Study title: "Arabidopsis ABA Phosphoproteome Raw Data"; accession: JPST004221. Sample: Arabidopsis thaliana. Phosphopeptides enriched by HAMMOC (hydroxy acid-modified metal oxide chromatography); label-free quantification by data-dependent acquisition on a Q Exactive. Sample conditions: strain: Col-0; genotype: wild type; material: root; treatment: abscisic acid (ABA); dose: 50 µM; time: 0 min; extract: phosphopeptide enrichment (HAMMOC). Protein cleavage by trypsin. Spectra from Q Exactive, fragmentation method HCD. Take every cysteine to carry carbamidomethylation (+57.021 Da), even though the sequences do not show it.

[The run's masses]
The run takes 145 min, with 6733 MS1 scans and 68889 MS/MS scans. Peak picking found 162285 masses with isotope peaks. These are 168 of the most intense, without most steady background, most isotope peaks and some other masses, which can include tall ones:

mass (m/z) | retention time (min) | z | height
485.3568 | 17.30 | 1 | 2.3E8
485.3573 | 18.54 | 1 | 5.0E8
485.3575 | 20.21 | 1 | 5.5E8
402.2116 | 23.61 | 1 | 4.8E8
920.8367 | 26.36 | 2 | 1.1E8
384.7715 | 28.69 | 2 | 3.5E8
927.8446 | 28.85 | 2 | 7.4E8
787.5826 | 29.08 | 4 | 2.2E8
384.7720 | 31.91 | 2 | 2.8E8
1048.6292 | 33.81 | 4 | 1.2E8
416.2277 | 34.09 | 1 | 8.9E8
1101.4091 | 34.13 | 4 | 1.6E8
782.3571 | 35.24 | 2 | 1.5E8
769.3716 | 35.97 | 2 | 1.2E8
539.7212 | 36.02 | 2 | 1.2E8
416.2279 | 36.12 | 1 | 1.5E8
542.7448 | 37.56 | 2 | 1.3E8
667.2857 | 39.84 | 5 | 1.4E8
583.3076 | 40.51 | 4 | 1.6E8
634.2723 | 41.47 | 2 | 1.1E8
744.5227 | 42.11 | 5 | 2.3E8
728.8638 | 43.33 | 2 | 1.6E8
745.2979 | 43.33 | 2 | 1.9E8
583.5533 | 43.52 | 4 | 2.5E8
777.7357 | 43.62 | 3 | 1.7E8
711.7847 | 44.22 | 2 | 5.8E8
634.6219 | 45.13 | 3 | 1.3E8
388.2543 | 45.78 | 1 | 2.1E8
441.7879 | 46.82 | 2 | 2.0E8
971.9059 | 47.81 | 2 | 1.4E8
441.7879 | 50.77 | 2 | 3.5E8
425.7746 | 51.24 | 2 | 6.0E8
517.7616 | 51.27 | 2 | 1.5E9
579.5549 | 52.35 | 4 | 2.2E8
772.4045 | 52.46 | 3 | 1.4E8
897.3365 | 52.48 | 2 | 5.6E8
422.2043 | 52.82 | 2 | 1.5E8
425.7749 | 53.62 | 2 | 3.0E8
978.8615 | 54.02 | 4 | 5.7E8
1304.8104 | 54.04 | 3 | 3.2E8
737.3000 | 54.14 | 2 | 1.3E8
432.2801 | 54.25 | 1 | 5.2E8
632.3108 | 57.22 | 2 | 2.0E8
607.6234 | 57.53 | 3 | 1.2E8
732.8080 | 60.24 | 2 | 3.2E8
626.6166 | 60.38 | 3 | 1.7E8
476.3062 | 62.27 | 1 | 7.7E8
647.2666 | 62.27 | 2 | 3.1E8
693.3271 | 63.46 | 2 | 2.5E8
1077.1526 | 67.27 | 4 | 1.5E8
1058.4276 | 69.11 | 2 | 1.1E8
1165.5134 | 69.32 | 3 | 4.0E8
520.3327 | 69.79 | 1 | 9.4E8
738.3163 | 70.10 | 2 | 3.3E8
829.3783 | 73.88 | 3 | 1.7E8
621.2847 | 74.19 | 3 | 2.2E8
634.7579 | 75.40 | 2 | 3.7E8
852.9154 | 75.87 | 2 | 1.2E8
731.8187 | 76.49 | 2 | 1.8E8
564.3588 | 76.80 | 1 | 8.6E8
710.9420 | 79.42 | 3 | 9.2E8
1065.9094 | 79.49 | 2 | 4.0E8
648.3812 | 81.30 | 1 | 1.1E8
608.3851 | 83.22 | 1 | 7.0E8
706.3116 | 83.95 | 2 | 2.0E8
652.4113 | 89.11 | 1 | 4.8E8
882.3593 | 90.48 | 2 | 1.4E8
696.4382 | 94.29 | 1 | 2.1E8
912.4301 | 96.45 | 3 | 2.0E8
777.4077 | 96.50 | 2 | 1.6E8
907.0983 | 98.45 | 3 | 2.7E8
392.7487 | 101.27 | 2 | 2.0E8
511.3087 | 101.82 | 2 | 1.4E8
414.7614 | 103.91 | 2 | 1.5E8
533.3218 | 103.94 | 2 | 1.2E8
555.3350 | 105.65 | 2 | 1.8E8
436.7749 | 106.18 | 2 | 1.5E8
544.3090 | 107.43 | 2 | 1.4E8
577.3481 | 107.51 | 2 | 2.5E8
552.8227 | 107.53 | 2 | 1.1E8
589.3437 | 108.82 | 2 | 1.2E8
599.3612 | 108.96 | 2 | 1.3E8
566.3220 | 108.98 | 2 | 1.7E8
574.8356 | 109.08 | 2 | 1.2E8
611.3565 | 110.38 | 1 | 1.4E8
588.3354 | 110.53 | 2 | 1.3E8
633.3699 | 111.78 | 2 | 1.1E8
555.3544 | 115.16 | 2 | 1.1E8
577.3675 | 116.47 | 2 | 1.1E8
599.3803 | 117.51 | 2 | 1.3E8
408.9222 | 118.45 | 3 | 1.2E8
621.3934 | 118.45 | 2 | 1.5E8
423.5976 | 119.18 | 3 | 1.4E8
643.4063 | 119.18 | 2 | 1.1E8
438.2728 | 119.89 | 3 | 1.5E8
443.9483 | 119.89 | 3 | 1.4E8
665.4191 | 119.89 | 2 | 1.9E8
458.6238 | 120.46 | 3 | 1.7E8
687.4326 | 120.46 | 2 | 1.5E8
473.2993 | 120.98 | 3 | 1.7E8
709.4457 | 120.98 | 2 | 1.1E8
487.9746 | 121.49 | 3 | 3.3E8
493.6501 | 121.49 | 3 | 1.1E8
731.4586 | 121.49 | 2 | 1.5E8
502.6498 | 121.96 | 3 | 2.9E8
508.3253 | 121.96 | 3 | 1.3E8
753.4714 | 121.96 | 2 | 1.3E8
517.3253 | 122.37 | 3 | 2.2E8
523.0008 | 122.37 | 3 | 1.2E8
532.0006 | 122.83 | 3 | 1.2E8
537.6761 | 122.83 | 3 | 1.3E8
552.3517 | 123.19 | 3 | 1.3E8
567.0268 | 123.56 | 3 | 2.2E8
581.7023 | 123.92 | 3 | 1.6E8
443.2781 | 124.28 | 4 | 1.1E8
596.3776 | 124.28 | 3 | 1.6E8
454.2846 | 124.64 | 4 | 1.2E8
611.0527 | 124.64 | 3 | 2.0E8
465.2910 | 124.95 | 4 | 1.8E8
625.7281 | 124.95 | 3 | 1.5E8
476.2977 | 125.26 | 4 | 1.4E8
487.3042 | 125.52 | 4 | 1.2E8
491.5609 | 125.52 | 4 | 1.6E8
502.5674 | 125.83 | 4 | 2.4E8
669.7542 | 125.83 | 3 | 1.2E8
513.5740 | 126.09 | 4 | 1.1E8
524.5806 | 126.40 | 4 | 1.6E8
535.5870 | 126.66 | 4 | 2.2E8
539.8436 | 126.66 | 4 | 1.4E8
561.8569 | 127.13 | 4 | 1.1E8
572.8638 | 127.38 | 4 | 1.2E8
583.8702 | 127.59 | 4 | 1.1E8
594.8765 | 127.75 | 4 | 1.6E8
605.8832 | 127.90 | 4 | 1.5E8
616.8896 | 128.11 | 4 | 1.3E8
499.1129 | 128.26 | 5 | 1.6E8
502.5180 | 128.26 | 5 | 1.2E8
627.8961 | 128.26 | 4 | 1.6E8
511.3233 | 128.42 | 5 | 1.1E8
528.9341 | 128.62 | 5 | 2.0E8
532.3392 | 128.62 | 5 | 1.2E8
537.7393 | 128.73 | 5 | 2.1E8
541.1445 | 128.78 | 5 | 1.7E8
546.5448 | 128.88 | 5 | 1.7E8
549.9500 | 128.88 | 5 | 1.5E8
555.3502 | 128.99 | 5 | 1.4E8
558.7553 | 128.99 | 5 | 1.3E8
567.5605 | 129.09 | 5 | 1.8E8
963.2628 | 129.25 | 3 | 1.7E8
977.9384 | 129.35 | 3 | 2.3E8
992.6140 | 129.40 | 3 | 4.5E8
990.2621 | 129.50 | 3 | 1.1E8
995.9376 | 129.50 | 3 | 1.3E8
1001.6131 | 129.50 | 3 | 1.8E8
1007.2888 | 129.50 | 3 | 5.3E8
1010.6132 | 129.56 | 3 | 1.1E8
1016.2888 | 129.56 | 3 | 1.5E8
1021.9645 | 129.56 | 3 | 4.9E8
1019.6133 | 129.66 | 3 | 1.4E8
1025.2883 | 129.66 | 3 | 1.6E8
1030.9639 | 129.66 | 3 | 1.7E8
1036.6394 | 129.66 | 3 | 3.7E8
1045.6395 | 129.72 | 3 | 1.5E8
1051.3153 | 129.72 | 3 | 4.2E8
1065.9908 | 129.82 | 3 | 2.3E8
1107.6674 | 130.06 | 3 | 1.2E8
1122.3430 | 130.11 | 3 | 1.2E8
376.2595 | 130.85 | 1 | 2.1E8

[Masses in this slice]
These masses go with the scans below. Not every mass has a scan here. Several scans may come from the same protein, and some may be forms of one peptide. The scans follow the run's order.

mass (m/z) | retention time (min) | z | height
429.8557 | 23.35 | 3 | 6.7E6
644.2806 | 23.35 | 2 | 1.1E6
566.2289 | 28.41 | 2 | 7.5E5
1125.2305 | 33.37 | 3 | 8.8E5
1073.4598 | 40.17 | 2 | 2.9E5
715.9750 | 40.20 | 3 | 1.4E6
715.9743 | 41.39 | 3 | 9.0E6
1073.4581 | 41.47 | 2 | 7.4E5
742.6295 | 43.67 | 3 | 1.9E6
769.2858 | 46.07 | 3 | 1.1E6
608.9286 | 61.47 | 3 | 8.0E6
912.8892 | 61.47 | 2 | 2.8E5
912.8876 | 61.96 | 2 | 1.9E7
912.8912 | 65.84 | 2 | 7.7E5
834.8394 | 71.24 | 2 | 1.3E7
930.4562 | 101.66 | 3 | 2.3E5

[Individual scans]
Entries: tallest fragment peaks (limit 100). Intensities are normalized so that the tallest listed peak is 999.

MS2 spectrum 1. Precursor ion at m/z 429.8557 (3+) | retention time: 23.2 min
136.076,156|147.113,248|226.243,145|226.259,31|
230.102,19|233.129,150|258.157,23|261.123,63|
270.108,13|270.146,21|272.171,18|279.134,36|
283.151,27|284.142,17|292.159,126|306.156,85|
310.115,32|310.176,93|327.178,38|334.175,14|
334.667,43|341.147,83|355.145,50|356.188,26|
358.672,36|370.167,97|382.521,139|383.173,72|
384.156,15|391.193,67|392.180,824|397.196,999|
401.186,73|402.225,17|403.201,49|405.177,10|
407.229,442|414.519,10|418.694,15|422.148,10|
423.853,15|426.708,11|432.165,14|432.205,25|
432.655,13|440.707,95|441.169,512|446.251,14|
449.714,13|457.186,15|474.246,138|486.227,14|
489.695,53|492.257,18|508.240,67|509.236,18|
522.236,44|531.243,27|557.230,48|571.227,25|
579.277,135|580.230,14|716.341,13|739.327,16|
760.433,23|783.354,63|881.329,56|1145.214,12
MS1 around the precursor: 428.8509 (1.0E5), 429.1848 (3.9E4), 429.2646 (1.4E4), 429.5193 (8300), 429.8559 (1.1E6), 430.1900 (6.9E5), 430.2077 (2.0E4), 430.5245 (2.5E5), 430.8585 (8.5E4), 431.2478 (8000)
Annotated peaks:
136.076  imm(Y)
147.113  y1
233.129  int. PY-CO
258.157  b2
261.123  int. PY
270.108  int. GDP
306.156  b5-H3PO4++
310.115  int. HGD
310.176  y2
327.178  b3-H3PO4
334.667  b6-H3PO4++
355.145  b5++
358.672  y6++
392.180  b7-H3PO4++
397.196  p-H3PO4+++
407.229  y3
423.853  p-H2O+++
432.165  b7-H2O++
432.205  y7++
432.655  b7-NH3++
440.707  b8-H3PO4++
441.169  b7++
457.186  int. FHGD
474.246  b4-H3PO4
489.695  b8++
522.236  b9-H3PO4++
557.230  y9-H2O++
571.227  b9++
579.277  y5
716.341  y6
783.354  b7-H3PO4
881.329  b7
Interpretation: RTS(+79.97)FHGDPYK (prob. 95%)
From: Small GTPase LIP1 (LIP1, Q9C5J9)

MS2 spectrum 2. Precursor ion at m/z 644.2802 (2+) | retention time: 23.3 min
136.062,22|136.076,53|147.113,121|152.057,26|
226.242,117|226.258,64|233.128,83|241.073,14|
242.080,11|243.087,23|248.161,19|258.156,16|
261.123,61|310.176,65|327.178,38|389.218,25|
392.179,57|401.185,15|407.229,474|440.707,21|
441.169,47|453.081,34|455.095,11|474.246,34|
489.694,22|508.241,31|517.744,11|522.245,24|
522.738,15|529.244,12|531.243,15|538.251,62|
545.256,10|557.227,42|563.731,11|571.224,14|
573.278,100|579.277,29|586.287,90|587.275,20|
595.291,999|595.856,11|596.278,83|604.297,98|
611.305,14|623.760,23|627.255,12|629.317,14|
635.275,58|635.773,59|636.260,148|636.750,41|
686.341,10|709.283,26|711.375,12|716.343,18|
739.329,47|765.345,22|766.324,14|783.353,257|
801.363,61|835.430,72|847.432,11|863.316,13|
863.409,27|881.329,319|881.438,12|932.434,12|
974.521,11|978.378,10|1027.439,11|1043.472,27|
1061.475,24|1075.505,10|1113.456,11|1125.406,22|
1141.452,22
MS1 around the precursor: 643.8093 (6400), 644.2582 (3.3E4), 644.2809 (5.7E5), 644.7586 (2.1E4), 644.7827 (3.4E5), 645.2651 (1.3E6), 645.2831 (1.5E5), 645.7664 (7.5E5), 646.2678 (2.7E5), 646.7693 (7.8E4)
The same neutral mass as scan 1, in a different charge state and at about the same time. Recurring here: scan 1's b7++, b8++, b9++, y1, y2, y3, y5 and y6.
Annotated peaks:
136.076  imm(Y)
147.113  y1
233.128  int. PY-CO
258.156  b2
261.123  int. PY
310.176  y2
327.178  b3-H3PO4
389.218  y3-H2O
392.179  b7-H3PO4++
407.229  y3
440.707  b8-H3PO4++
441.169  b7++
474.246  b4-H3PO4
489.694  b8++
557.227  y9-H2O++
571.224  b9++
579.277  y5
595.291  p-H3PO4++
611.305  b5-H3PO4
635.275  p-H2O++
635.773  p-H2O++ iso1
709.283  b5
716.343  y6
783.353  b7-H3PO4
863.316  b7-H2O
863.409  y7
881.329  b7
932.434  y8-H3PO4
978.378  b8
1043.472  b9-H3PO4
1113.456  a9
1141.452  b9
Interpretation: RTS(+79.97)FHGDPYK (prob. 98%)
From: Small GTPase LIP1 (LIP1, Q9C5J9)

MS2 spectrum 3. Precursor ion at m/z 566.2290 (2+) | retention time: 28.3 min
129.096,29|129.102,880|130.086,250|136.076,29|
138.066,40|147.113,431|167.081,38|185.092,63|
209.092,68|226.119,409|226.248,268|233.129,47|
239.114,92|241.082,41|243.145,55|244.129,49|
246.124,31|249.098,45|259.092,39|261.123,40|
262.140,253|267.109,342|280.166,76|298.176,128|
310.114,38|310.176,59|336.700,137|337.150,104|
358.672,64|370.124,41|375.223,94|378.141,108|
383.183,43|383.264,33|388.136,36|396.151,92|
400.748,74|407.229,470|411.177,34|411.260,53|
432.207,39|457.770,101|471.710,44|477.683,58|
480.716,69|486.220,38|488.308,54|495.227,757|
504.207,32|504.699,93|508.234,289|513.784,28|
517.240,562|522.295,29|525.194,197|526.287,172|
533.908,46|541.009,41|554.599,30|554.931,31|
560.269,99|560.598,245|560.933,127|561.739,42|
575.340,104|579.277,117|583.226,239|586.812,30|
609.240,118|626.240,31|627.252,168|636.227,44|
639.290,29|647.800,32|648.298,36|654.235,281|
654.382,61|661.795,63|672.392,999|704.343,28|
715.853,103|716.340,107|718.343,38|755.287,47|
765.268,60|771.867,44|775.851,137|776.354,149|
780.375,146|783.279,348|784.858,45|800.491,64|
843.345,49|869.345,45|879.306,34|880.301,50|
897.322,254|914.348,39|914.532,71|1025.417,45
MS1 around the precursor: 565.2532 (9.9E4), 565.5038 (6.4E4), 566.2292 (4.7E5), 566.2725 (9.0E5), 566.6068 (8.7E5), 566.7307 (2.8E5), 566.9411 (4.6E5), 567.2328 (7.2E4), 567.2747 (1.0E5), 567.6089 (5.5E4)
Compared with scan 1, this peptide measures about 156.10 Da lighter. Recurring here: scan 1's y1, y2, y3, y5, y6, y6++ and y7++.
Annotated peaks:
129.102  y1-H2O
130.086  y1-NH3
136.076  imm(Y)
147.113  y1
310.176  y2
358.672  y6++
407.229  y3
432.207  y7++
517.240  p-H3PO4++
579.277  y5
627.252  b6-H3PO4
716.340  y6
Interpretation: T(+79.97)SFHGDPYK (prob. 65%) / TS(+79.97)FHGDPYK (prob. 35%)
Too few site-determining ions to place the modification firmly.
From: Small GTPase LIP1 (LIP1, Q9C5J9)
Looks chimeric with: HEEEEENKPSLLDK [z=3] - y2 262.140, b2 267.109, y3 375.223, b3 396.151, y4 488.308, b4 525.194, y5 575.340, b5 654.235, y6 672.392, b6 783.279, y7 800.491, b7 897.322, y8 914.532, b8 1025.417

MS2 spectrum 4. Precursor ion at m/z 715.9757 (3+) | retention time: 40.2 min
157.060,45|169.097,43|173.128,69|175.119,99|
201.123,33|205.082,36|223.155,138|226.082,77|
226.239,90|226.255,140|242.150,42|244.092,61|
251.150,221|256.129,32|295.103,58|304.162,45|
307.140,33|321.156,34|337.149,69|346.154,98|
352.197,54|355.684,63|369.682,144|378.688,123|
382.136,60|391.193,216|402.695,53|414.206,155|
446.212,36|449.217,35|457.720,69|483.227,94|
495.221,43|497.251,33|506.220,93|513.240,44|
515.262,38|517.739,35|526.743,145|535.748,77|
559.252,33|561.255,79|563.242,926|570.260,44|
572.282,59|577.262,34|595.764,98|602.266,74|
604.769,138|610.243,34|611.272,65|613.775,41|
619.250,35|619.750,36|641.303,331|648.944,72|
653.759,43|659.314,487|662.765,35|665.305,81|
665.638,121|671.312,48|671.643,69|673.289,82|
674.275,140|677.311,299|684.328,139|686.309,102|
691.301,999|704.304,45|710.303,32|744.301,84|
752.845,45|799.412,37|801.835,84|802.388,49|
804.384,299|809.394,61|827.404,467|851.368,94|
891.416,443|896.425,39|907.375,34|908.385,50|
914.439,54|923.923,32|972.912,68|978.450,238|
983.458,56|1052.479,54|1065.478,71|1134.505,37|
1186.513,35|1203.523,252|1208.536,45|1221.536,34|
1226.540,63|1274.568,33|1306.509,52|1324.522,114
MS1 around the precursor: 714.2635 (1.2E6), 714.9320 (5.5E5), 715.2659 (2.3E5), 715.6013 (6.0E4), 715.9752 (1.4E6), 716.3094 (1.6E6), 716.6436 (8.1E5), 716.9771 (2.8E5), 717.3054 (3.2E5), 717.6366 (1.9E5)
Annotated peaks:
169.097  int. PA
173.128  int. SI-CO
175.119  y1
201.123  int. SI
223.155  a2
242.150  int. IQ
251.150  b2
256.129  int. SPA
304.162  y2
321.156  b6-H2O++
337.149  y6-H2O++
346.154  y6++
352.197  b3
369.682  b7-H2O++
378.688  b7++
391.193  y3
402.695  y7++
414.206  b8++
446.212  y8++
457.720  b9++
497.251  b4-H2O
506.220  y4
515.262  b4
535.748  b11-H3PO4++
563.242  y5
572.282  b5
611.272  y12-H3PO4++
619.250  b12-H2O++
619.750  b12-H2O++ iso1
641.303  b6-H2O
659.314  b6
662.765  b13-H2O++
673.289  y6-H2O
674.275  y6-NH3
691.301  y6
710.303  p-NH3+++
744.301  y14++
799.412  a8
804.384  y7
809.394  b8-H2O
827.404  b8
891.416  y8
896.425  b9-H2O
914.439  b9
978.450  y9
983.458  b10-H3PO4
1065.478  y10
1134.505  y11-H3PO4
1221.536  y12-H3PO4
1324.522  b13-H2O
Interpretation: HITYGSPASS(+79.97)SSSIQGDSER (prob. 95%)
From: Small GTPase LIP1 (LIP1, Q9C5J9)

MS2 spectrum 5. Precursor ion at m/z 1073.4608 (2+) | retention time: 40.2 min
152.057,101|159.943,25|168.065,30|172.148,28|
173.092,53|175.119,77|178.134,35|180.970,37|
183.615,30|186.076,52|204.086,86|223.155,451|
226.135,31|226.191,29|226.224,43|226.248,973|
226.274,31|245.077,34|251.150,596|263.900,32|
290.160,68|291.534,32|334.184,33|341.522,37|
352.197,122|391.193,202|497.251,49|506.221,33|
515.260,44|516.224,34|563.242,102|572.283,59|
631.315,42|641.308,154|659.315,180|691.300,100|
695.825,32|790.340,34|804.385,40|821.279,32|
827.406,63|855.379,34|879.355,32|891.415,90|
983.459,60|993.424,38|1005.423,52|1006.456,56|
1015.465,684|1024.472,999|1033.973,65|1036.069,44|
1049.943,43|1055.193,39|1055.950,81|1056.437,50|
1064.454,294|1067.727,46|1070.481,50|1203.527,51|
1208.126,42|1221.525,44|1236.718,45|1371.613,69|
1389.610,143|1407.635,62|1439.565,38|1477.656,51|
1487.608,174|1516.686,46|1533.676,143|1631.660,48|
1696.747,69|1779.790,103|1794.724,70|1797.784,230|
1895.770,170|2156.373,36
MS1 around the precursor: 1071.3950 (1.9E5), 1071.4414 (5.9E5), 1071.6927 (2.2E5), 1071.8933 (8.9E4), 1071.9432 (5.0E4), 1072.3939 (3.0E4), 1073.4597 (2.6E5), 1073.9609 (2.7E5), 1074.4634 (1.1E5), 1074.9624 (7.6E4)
Annotated peaks:
175.119  y1
223.155  a2
251.150  b2
334.184  b3-H2O
352.197  b3
391.193  y3
497.251  b4-H2O
506.221  y4
515.260  b4
563.242  y5
572.283  b5
631.315  a6
641.308  b6-H2O
659.315  b6
691.300  y6
804.385  y7
827.406  b8
891.415  y8
983.459  b10-H3PO4
1024.472  p-H3PO4++
1064.454  p-H2O++
1070.481  b11-H3PO4
1221.525  y12-H3PO4
1487.608  y14
1533.676  y16-H3PO4
1631.660  y16
1696.747  y17-H3PO4
1794.724  y17
1797.784  y18-H3PO4
1895.770  y18
Interpretation: HITYGSPASS(+79.97)SSSIQGDSER (prob. 30%) / HITYGSPASSS(+79.97)SSIQGDSER (prob. 25%) / HITYGSPAS(+79.97)SSSSIQGDSER (prob. 25%) / HITYGSPASSSS(+79.97)SIQGDSER (prob. 20%)
Too few site-determining ions to place the modification firmly.
From: Small GTPase LIP1 (LIP1, Q9C5J9)

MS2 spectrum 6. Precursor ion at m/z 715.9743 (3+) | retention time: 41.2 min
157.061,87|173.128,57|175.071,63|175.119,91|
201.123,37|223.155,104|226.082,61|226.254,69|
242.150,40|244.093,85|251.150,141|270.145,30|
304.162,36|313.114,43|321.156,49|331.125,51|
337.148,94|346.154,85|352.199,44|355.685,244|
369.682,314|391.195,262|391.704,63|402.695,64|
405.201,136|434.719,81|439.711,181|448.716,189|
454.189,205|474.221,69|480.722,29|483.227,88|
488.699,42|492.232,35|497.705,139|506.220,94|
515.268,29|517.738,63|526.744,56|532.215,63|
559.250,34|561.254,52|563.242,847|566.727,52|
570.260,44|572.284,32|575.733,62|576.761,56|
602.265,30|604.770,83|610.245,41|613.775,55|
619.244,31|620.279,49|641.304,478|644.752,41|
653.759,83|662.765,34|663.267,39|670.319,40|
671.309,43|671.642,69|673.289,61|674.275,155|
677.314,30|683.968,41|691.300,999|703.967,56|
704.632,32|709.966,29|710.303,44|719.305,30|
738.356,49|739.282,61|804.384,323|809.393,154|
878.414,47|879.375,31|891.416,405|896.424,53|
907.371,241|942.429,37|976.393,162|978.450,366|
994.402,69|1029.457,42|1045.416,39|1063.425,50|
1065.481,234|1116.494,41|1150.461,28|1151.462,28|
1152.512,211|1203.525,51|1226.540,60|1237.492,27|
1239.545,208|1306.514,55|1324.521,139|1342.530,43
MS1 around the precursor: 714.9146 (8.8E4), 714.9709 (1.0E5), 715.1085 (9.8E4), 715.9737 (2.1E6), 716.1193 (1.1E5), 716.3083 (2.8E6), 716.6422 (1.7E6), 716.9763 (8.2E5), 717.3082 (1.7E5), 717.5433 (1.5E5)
The same precursor as scan 4. A modification may sit on another residue here, which would move the fragments between the two sites. Shared peaks include that scan's y5, y6, y6++, y7, y7++, y8, y9 and y10.
Annotated peaks:
157.061  int. SS-H2O
173.128  int. SI-CO
175.071  int. SS
175.119  y1
201.123  int. SI
223.155  a2
242.150  int. IQ
251.150  b2
304.162  y2
321.156  b6-H3PO4++
337.148  y6-H2O++
346.154  y6++
352.199  b3
369.682  b7-H3PO4++
391.195  y3
402.695  y7++
405.201  b8-H3PO4++
448.716  b9-H3PO4++
454.189  b8++
480.722  y9-H2O++
488.699  b9-H2O++
492.232  b10-H3PO4++
497.705  b9++
506.220  y4
532.215  b10-H2O++
563.242  y5
572.284  b5
575.733  b11-H2O++
576.761  y11++
619.244  b12-H2O++
620.279  y12++
641.304  b6-H3PO4
662.765  b13-H2O++
663.267  b13-H2O++ iso1
673.289  y6-H2O
674.275  y6-NH3
691.300  y6
709.966  p-H2O+++
710.303  p-NH3+++
719.305  b14-H2O++
738.356  b7-H3PO4
739.282  b6
804.384  y7
809.393  b8-H3PO4
879.375  a8
891.416  y8
896.424  b9-H3PO4
907.371  b8
976.393  b9-H2O
978.450  y9
994.402  b9
1063.425  b10-H2O
1065.481  y10
1150.461  b11-H2O
1151.462  b11-H2O iso1
1152.512  y11
1237.492  b12-H2O
1239.545  y12
1324.521  b13-H2O
1342.530  b13
Interpretation: HITYGS(+79.97)PASSSSSIQGDSER (prob. 99%)
From: Small GTPase LIP1 (LIP1, Q9C5J9)

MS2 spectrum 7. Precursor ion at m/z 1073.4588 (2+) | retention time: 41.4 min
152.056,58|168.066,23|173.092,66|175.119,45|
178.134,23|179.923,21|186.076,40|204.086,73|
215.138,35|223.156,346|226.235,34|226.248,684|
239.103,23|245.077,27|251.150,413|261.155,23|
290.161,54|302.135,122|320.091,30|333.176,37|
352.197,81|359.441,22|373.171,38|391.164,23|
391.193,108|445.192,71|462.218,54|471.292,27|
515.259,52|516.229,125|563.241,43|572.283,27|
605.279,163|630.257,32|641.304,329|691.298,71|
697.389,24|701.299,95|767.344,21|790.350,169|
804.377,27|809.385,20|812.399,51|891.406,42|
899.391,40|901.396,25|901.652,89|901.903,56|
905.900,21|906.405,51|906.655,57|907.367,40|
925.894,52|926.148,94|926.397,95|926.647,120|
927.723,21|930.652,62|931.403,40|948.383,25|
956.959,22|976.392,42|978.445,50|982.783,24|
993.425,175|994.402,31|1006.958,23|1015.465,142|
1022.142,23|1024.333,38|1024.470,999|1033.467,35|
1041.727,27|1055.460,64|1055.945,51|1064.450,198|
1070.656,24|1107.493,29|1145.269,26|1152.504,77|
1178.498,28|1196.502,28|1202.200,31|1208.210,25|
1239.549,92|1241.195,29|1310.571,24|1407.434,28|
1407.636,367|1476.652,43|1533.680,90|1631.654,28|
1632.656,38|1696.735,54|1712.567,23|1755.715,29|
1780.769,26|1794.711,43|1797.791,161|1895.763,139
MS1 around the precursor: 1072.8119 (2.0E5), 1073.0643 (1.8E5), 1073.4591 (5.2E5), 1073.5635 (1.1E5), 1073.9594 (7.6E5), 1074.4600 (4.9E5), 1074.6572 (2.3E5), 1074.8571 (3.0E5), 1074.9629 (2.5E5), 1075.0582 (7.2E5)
The same neutral mass as scan 6, at another charge and at about the same time. The peaks in common include that scan's y3, y5, y6, y7, y8, y9, y11 and y12.
Annotated peaks:
175.119  y1
215.138  int. IT
223.156  a2
251.150  b2
352.197  b3
391.193  y3
515.259  b4
563.241  y5
572.283  b5
641.304  b6-H3PO4
691.298  y6
767.344  y16-H3PO4++
804.377  y7
809.385  b8-H3PO4
891.406  y8
899.391  y18-H3PO4++
907.367  b8
948.383  y18++
976.392  b9-H2O
978.445  y9
994.402  b9
1024.470  p-H3PO4++
1064.450  p-H2O++
1152.504  y11
1239.549  y12
1310.571  y13
1407.636  y14
1476.652  y15-H3PO4
1533.680  y16-H3PO4
1631.654  y16
1632.656  y16 iso1
1696.735  y17-H3PO4
1755.715  b17
1794.711  y17
1797.791  y18-H3PO4
1895.763  y18
Interpretation: HITYGS(+79.97)PASSSSSIQGDSER (prob. 99%)
From: Small GTPase LIP1 (LIP1, Q9C5J9)

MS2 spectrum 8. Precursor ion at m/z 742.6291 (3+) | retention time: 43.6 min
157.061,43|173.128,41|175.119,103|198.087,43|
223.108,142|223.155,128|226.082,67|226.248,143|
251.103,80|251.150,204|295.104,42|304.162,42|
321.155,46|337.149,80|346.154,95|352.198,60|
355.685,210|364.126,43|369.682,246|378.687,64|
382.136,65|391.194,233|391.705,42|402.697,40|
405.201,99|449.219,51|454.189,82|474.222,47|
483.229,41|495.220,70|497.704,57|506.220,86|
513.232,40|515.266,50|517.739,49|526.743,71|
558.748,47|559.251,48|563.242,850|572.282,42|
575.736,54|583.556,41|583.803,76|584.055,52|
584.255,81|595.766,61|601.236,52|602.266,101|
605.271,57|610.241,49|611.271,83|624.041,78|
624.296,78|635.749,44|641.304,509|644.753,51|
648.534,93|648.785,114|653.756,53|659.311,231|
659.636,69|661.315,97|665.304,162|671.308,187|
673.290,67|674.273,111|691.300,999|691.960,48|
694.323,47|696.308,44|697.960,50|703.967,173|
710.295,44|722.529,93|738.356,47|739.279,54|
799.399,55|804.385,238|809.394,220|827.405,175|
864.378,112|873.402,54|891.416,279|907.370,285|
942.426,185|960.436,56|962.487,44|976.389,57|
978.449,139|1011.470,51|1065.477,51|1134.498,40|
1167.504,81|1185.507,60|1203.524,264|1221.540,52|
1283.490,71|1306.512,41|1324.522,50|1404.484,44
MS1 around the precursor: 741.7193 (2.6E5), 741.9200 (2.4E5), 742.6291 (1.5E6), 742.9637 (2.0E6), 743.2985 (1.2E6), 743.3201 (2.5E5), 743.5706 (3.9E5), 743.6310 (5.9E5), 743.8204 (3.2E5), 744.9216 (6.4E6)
Compared with scan 4, the neutral mass is about 79.96 Da heavier. Recurring here: that scan's y5, y6, y6++, y7, y7++, y8, y9 and y10. Shifted by that mass, divided by the ion's charge: that scan's b6 to 739.279, b8 to 907.370, b8++ to 454.189, b9++ to 497.704.
Annotated peaks:
175.119  y1
223.155  a2
251.150  b2
304.162  y2
321.155  b6-H3PO4++
337.149  y6-H2O++
346.154  y6++
352.198  b3
369.682  b7-H3PO4++
391.194  y3
402.697  y7++
405.201  b8-H3PO4++
454.189  b8++
497.704  b9++
506.220  y4
515.266  b4
563.242  y5
572.282  b5
575.736  b11-H3PO4++
611.271  y12-H3PO4++
641.304  b6-H3PO4
673.290  y6-H2O
674.273  y6-NH3
691.300  y6
738.356  b7-H3PO4
739.279  b6
804.385  y7
809.394  b8-H3PO4
873.402  y8-H2O
891.416  y8
907.370  b8
960.436  y9-H2O
976.389  b9-H2O
978.449  y9
1065.477  y10
1134.498  y11-H3PO4
1221.540  y12-H3PO4
1324.522  b13-H3PO4
1404.484  b13-H2O
Interpretation: HITYGS(+79.97)PASS(+79.97)SSSIQGDSER (prob. 75%) / HITYGS(+79.97)PAS(+79.97)SSSSIQGDSER (prob. 15%) / HITYGS(+79.97)PASSS(+79.97)SSIQGDSER (prob. 10%)
Too few site-determining ions to place the modification firmly.
From: Small GTPase LIP1 (LIP1, Q9C5J9)

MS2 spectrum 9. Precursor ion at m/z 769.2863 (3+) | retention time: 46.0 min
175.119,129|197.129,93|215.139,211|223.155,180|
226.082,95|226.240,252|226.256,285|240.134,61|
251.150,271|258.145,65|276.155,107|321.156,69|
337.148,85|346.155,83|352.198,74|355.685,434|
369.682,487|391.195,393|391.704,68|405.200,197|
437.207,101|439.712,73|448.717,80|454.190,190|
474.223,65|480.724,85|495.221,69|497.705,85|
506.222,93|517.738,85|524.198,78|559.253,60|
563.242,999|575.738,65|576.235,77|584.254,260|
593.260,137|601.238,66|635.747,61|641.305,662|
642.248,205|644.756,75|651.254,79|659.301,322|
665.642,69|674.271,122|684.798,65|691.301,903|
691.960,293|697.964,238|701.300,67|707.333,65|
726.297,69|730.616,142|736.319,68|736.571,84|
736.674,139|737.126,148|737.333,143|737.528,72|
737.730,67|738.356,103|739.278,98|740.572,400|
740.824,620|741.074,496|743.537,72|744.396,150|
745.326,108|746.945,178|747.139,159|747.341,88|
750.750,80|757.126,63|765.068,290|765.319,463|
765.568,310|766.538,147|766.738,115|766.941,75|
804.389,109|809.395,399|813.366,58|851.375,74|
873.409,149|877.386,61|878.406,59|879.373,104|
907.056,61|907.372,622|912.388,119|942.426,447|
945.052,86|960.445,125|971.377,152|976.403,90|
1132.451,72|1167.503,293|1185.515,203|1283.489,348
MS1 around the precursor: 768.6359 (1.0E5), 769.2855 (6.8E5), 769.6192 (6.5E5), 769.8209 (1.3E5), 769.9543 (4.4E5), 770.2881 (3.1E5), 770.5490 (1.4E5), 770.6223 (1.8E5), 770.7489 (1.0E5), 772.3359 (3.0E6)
Relative to scan 4, this peptide measures about 159.93 Da heavier. Shared peaks include scan 4's b3, y1, y3, y4, y5, y6, y6++ and y7.
Annotated peaks:
175.119  y1
197.129  int. IT-H2O
215.139  int. IT
223.155  a2
251.150  b2
321.156  b6-H3PO4++
337.148  y6-H2O++
346.155  y6++
352.198  b3
369.682  b7-H3PO4++
391.195  y3
405.200  b8-H3PO4++
437.207  y8-H3PO4++
448.717  b9-H3PO4++
454.190  b8++
480.724  y9-H3PO4++
497.705  b9++
506.222  y4
563.242  y5
641.305  b6-H3PO4
651.254  y12-H3PO4++
674.271  y6-NH3
691.301  y6
738.356  b7-H3PO4
739.278  b6
804.389  y7
809.395  b8-H3PO4
873.409  y8-H3PO4
879.373  a8
907.372  b8
960.445  y9-H3PO4
971.377  y8
Interpretation: HITYGS(+79.97)PASS(+79.97)SSS(+79.97)IQGDSER (prob. 55%) / HITYGS(+79.97)PASSS(+79.97)SS(+79.97)IQGDSER (prob. 40%)
Too few site-determining ions to place the modification firmly.
From: Small GTPase LIP1 (LIP1, Q9C5J9)

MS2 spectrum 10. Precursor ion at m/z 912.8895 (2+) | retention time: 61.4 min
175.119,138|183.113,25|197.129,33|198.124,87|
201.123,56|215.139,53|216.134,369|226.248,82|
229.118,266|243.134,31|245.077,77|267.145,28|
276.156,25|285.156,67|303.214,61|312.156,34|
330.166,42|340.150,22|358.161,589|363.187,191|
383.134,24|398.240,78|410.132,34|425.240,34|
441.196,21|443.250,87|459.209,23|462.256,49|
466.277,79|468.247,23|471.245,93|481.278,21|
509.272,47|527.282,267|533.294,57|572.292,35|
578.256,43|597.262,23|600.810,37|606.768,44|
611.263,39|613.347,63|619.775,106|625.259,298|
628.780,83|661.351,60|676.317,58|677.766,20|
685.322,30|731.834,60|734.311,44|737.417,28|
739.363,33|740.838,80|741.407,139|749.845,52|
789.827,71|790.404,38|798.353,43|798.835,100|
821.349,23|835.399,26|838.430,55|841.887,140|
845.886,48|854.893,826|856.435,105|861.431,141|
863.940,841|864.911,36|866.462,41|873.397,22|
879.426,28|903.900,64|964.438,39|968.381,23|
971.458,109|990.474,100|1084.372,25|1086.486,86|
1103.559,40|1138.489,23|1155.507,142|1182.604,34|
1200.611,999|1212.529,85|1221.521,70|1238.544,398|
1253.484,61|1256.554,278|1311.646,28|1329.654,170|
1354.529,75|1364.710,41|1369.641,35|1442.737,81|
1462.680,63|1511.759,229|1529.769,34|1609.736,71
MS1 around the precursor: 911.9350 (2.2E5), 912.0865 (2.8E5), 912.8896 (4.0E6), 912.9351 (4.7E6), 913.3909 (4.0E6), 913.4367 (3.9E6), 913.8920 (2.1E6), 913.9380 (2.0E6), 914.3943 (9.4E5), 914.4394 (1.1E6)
Annotated peaks:
175.119  y1
201.123  a2
229.118  b2
303.214  y2
330.166  a3
340.150  b3-H2O
358.161  b3
443.250  a4
459.209  int. DEIT
466.277  y3
471.245  b4
572.292  b5
578.256  y9-H3PO4++
613.347  y4
628.780  y10-H3PO4++
677.766  y10++
685.322  y11-H3PO4++
734.311  y11++
741.407  y5
749.845  y12-H3PO4++
789.827  y12-H2O++
798.835  y12++
856.435  y6
971.458  y7
1084.372  b9
1086.486  y8
1155.507  y9-H3PO4
1253.484  y9
1256.554  y10-H3PO4
1354.529  y10
1369.641  y11-H3PO4
Interpretation: LDEITS(+79.97)DDDQFYKR (prob. 99%)
From: Small GTPase LIP1 (LIP1, Q9C5J9)

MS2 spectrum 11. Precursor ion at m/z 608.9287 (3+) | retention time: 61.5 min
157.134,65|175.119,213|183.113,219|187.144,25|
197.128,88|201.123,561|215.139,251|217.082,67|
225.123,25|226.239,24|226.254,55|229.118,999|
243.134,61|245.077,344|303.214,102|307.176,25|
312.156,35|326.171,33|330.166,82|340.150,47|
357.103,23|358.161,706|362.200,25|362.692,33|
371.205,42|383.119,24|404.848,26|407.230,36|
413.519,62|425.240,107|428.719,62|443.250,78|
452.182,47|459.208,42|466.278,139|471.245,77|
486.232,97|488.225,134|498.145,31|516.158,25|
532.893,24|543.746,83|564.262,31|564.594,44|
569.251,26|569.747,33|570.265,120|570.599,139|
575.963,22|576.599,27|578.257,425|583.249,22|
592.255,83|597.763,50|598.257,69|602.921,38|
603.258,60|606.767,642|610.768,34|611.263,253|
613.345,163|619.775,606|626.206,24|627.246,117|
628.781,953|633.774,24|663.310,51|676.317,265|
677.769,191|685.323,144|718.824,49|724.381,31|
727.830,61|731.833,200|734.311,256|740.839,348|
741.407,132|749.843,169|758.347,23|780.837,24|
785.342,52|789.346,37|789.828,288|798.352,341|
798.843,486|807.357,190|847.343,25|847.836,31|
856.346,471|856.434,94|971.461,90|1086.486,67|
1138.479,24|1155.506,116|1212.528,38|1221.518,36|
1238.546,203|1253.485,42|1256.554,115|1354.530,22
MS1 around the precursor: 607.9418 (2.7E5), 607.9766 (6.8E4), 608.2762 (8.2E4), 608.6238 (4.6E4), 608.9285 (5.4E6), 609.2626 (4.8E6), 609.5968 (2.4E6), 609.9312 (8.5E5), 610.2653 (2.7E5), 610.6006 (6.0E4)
Same neutral mass as scan 10, in a different charge state and at about the same time. Recurring here: scan 10's y5, y6, y7, y8, y9, y10, y10++ and y11++.
Annotated peaks:
175.119  y1
187.144  int. IT-CO
197.128  int. IT-H2O
201.123  a2
215.139  int. IT
217.082  int. DE-CO
225.123  int. EI-H2O
229.118  b2
243.134  int. EI
245.077  int. DE
303.214  y2
307.176  y4++
330.166  a3
340.150  b3-H2O
358.161  b3
362.692  y5-NH3++
371.205  y5++
428.719  y6++
443.250  a4
459.208  int. DEIT
466.278  y3
471.245  b4
486.232  y7++
532.893  y12+++
543.746  y8++
578.257  y9-H3PO4++
602.921  p-H2O+++
603.258  p-NH3+++
613.345  y4
627.246  y9++
628.781  y10-H3PO4++
677.769  y10++
685.323  y11-H3PO4++
724.381  y5-NH3
734.311  y11++
741.407  y5
749.843  y12-H3PO4++
789.828  y12-H2O++
807.357  y13-H3PO4++
847.343  y13-H2O++
847.836  y13-NH3++
856.346  y13++
856.434  y6
971.461  y7
1086.486  y8
1155.506  y9-H3PO4
1253.485  y9
1256.554  y10-H3PO4
1354.530  y10
Interpretation: LDEITS(+79.97)DDDQFYKR (prob. 99%)
From: Small GTPase LIP1 (LIP1, Q9C5J9)

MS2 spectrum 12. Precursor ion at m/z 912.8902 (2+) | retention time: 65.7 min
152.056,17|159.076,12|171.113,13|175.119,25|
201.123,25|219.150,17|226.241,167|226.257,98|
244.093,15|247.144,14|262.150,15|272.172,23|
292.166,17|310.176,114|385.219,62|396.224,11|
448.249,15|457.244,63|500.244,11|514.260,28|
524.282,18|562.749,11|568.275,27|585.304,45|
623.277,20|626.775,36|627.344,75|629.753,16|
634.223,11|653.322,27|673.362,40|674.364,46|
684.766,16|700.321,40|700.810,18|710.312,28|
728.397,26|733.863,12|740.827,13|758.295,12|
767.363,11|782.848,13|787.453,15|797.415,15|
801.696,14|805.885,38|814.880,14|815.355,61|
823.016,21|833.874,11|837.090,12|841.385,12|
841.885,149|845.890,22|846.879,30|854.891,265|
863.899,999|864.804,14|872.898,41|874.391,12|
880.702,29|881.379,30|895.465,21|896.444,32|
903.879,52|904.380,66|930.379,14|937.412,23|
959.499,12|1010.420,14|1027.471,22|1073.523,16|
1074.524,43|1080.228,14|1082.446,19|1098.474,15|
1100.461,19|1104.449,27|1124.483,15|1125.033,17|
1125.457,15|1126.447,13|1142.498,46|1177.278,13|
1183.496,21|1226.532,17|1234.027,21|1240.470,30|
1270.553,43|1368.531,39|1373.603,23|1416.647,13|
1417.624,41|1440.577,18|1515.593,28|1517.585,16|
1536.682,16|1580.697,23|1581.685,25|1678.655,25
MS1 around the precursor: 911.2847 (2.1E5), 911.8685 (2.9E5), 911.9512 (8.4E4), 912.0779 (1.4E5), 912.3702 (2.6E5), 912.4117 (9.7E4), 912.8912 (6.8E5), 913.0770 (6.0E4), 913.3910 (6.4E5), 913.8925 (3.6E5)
Annotated peaks:
244.093  int. DQ
292.166  y2-H2O
310.176  y2
385.219  b3
457.244  y3
514.260  b4
568.275  y4-NH3
585.304  y4
627.344  b5
684.766  b11++
700.321  y5
728.397  b6
758.295  b12++
797.415  b7-H3PO4
815.355  y6
863.899  p-H3PO4++
903.879  p-H2O++
904.380  p-NH3++
930.379  y7
1010.420  b8
1027.471  b9-H3PO4
1100.461  y9-H3PO4
1125.457  b9
1142.498  b10-H3PO4
1240.470  b10
1270.553  b11-H3PO4
1368.531  b11
1417.624  b12-H3PO4
1440.577  y11
1515.593  b12
1580.697  b13-H3PO4
1678.655  b13
Interpretation: RLDEITS(+79.97)DDDQFYK (prob. 90%) / RLDEIT(+79.97)SDDDQFYK (prob. 5%)
Too few site-determining ions to place the modification firmly.
From: Small GTPase LIP1 (LIP1, Q9C5J9)

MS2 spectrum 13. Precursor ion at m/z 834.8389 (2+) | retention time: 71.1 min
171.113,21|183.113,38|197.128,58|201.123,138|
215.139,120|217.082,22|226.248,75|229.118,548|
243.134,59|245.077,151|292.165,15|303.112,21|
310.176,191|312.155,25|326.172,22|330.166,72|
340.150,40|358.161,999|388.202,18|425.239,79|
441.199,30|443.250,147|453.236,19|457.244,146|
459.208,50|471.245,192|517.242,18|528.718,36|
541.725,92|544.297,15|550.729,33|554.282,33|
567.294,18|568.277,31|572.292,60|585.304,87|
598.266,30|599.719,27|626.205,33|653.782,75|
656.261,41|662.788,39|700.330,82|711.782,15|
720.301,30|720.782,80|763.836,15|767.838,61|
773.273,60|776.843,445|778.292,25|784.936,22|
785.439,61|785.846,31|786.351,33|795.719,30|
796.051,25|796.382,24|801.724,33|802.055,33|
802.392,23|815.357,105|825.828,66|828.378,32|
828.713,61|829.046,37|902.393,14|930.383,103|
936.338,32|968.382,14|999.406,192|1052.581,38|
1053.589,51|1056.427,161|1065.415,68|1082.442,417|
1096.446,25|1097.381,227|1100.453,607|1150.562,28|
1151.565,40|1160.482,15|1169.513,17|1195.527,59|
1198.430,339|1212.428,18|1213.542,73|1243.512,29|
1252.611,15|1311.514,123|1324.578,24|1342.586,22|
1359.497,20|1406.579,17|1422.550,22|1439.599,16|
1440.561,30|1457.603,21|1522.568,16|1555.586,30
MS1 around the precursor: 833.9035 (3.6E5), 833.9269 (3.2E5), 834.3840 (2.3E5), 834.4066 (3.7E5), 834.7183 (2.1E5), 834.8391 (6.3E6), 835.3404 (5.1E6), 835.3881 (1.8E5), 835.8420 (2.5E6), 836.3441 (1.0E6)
Compared with scan 11, this peptide measures about 156.10 Da lighter. The peaks in common include that scan's b2, b3 and b4. Moved by the same mass: that scan's y3 to 310.176 (y2 here), y4 to 457.244 (y3 here), y5 to 585.304 (y4 here), y6 to 700.330 (y5 here), y7 to 815.357 (y6 here).
Annotated peaks:
197.128  int. IT-H2O
201.123  a2
215.139  int. IT
217.082  int. DE-CO
229.118  b2
243.134  int. EI
245.077  int. DE
292.165  y2-H2O
310.176  y2
330.166  a3
340.150  b3-H2O
358.161  b3
443.250  a4
453.236  b4-H2O
457.244  y3
459.208  int. DEIT
471.245  b4
544.297  a5
550.729  y9-H3PO4++
554.282  b5-H2O
567.294  y4-H2O
568.277  y4-NH3
572.292  b5
585.304  y4
599.719  y9++
656.261  y10++
700.330  y5
711.782  y11-H2O++
720.782  y11++
778.292  y12++
785.846  p-H3PO4++
786.351  p-H3PO4++ iso1
815.357  y6
825.828  p-H2O++
930.383  y7
999.406  y8-H3PO4
1097.381  y8
1100.453  y9-H3PO4
1198.430  y9
1212.428  b10
1213.542  y10-H3PO4
1311.514  y10
1342.586  y11-H3PO4
1359.497  b11
1422.550  y11-H2O
1440.561  y11
1457.603  y12-H3PO4
1522.568  b12
1555.586  y12
Interpretation: LDEITS(+79.97)DDDQFYK (prob. 99%)
From: Small GTPase LIP1 (LIP1, Q9C5J9)

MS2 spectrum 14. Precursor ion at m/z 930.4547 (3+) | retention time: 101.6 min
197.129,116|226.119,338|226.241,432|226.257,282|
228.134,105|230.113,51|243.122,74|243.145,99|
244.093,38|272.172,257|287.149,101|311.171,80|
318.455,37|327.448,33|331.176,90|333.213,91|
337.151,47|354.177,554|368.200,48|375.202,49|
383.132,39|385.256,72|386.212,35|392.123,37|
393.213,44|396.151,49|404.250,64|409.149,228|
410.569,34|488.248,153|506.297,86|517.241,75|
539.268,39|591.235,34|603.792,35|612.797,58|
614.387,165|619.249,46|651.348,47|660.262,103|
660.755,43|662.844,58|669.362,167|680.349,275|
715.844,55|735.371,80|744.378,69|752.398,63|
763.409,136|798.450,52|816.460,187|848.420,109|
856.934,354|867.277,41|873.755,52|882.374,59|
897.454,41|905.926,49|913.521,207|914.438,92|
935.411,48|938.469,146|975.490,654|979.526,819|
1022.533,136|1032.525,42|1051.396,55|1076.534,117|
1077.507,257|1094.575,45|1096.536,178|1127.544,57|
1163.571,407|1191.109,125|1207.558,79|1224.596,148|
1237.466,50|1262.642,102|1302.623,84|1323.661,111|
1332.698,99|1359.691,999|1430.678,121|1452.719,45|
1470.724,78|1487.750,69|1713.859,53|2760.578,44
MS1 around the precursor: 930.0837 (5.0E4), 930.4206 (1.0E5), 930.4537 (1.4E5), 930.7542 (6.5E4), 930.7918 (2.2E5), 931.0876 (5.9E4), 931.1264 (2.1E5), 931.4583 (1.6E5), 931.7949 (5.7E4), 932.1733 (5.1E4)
Annotated peaks:
197.129  int. PV
226.119  int. PQ
228.134  b2
272.172  y2
311.171  b3-H3PO4
354.177  int. PQQ
385.256  y3
392.123  b3-NH3
393.213  int. PPPT
409.149  b3
488.248  y8++
506.297  int. PPPTL
517.241  int. YPQQ
669.362  int. PPPTLY
680.349  y12++
735.371  y13-H2O++
744.378  y13++
763.409  y6
816.460  b8-H3PO4
848.420  y15-NH3++
856.934  y15++
914.438  b8
938.469  y16++
975.490  y8
979.526  b9-H3PO4
1076.534  y9
1077.507  b9
1163.571  y10
1191.109  y21++
1262.642  y11
1302.623  b11
1332.698  b12-H3PO4
1359.691  y12
1430.678  b12
1470.724  y13-NH3
1487.750  y13
Interpretation: NLT(+79.97)PPPTLYPQQPVSTPDNYTIPR (prob. 99%)
From: Small GTPase LIP1 (LIP1, Q9C5J9)

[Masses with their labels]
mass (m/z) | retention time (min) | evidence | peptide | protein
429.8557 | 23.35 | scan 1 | RTS(+79.97)FHGDPYK | LIP1
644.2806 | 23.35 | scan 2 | RTS(+79.97)FHGDPYK | LIP1
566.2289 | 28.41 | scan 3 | T(+79.97)SFHGDPYK (site uncertain) | LIP1
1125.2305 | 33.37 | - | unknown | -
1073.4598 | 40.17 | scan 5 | HITYGSPASS(+79.97)SSSIQGDSER (site uncertain) | LIP1
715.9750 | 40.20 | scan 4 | HITYGSPASS(+79.97)SSSIQGDSER | LIP1
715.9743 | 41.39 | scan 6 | HITYGS(+79.97)PASSSSSIQGDSER | LIP1
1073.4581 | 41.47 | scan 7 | HITYGS(+79.97)PASSSSSIQGDSER | LIP1
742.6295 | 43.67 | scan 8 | HITYGS(+79.97)PASS(+79.97)SSSIQGDSER (site uncertain) | LIP1
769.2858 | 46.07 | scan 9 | HITYGS(+79.97)PASS(+79.97)SSS(+79.97)IQGDSER (site uncertain) | LIP1
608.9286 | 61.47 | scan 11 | LDEITS(+79.97)DDDQFYKR | LIP1
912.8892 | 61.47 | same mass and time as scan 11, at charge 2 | LDEITS(+79.97)DDDQFYKR | LIP1
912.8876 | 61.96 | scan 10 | LDEITS(+79.97)DDDQFYKR | LIP1
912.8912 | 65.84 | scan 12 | RLDEITS(+79.97)DDDQFYK (site uncertain) | LIP1
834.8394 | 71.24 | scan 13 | LDEITS(+79.97)DDDQFYK | LIP1
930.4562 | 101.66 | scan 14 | NLT(+79.97)PPPTLYPQQPVSTPDNYTIPR | LIP1

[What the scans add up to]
- Scans 1, 2, 3, 4, 5, 6, 7, 8, 9, 10, 11, 12, 13 and 14: 7 peptides of Small GTPase LIP1 (LIP1, Q9C5J9). These scans cover residues 63-82, 259-282 and 295-318 of its 342 residues.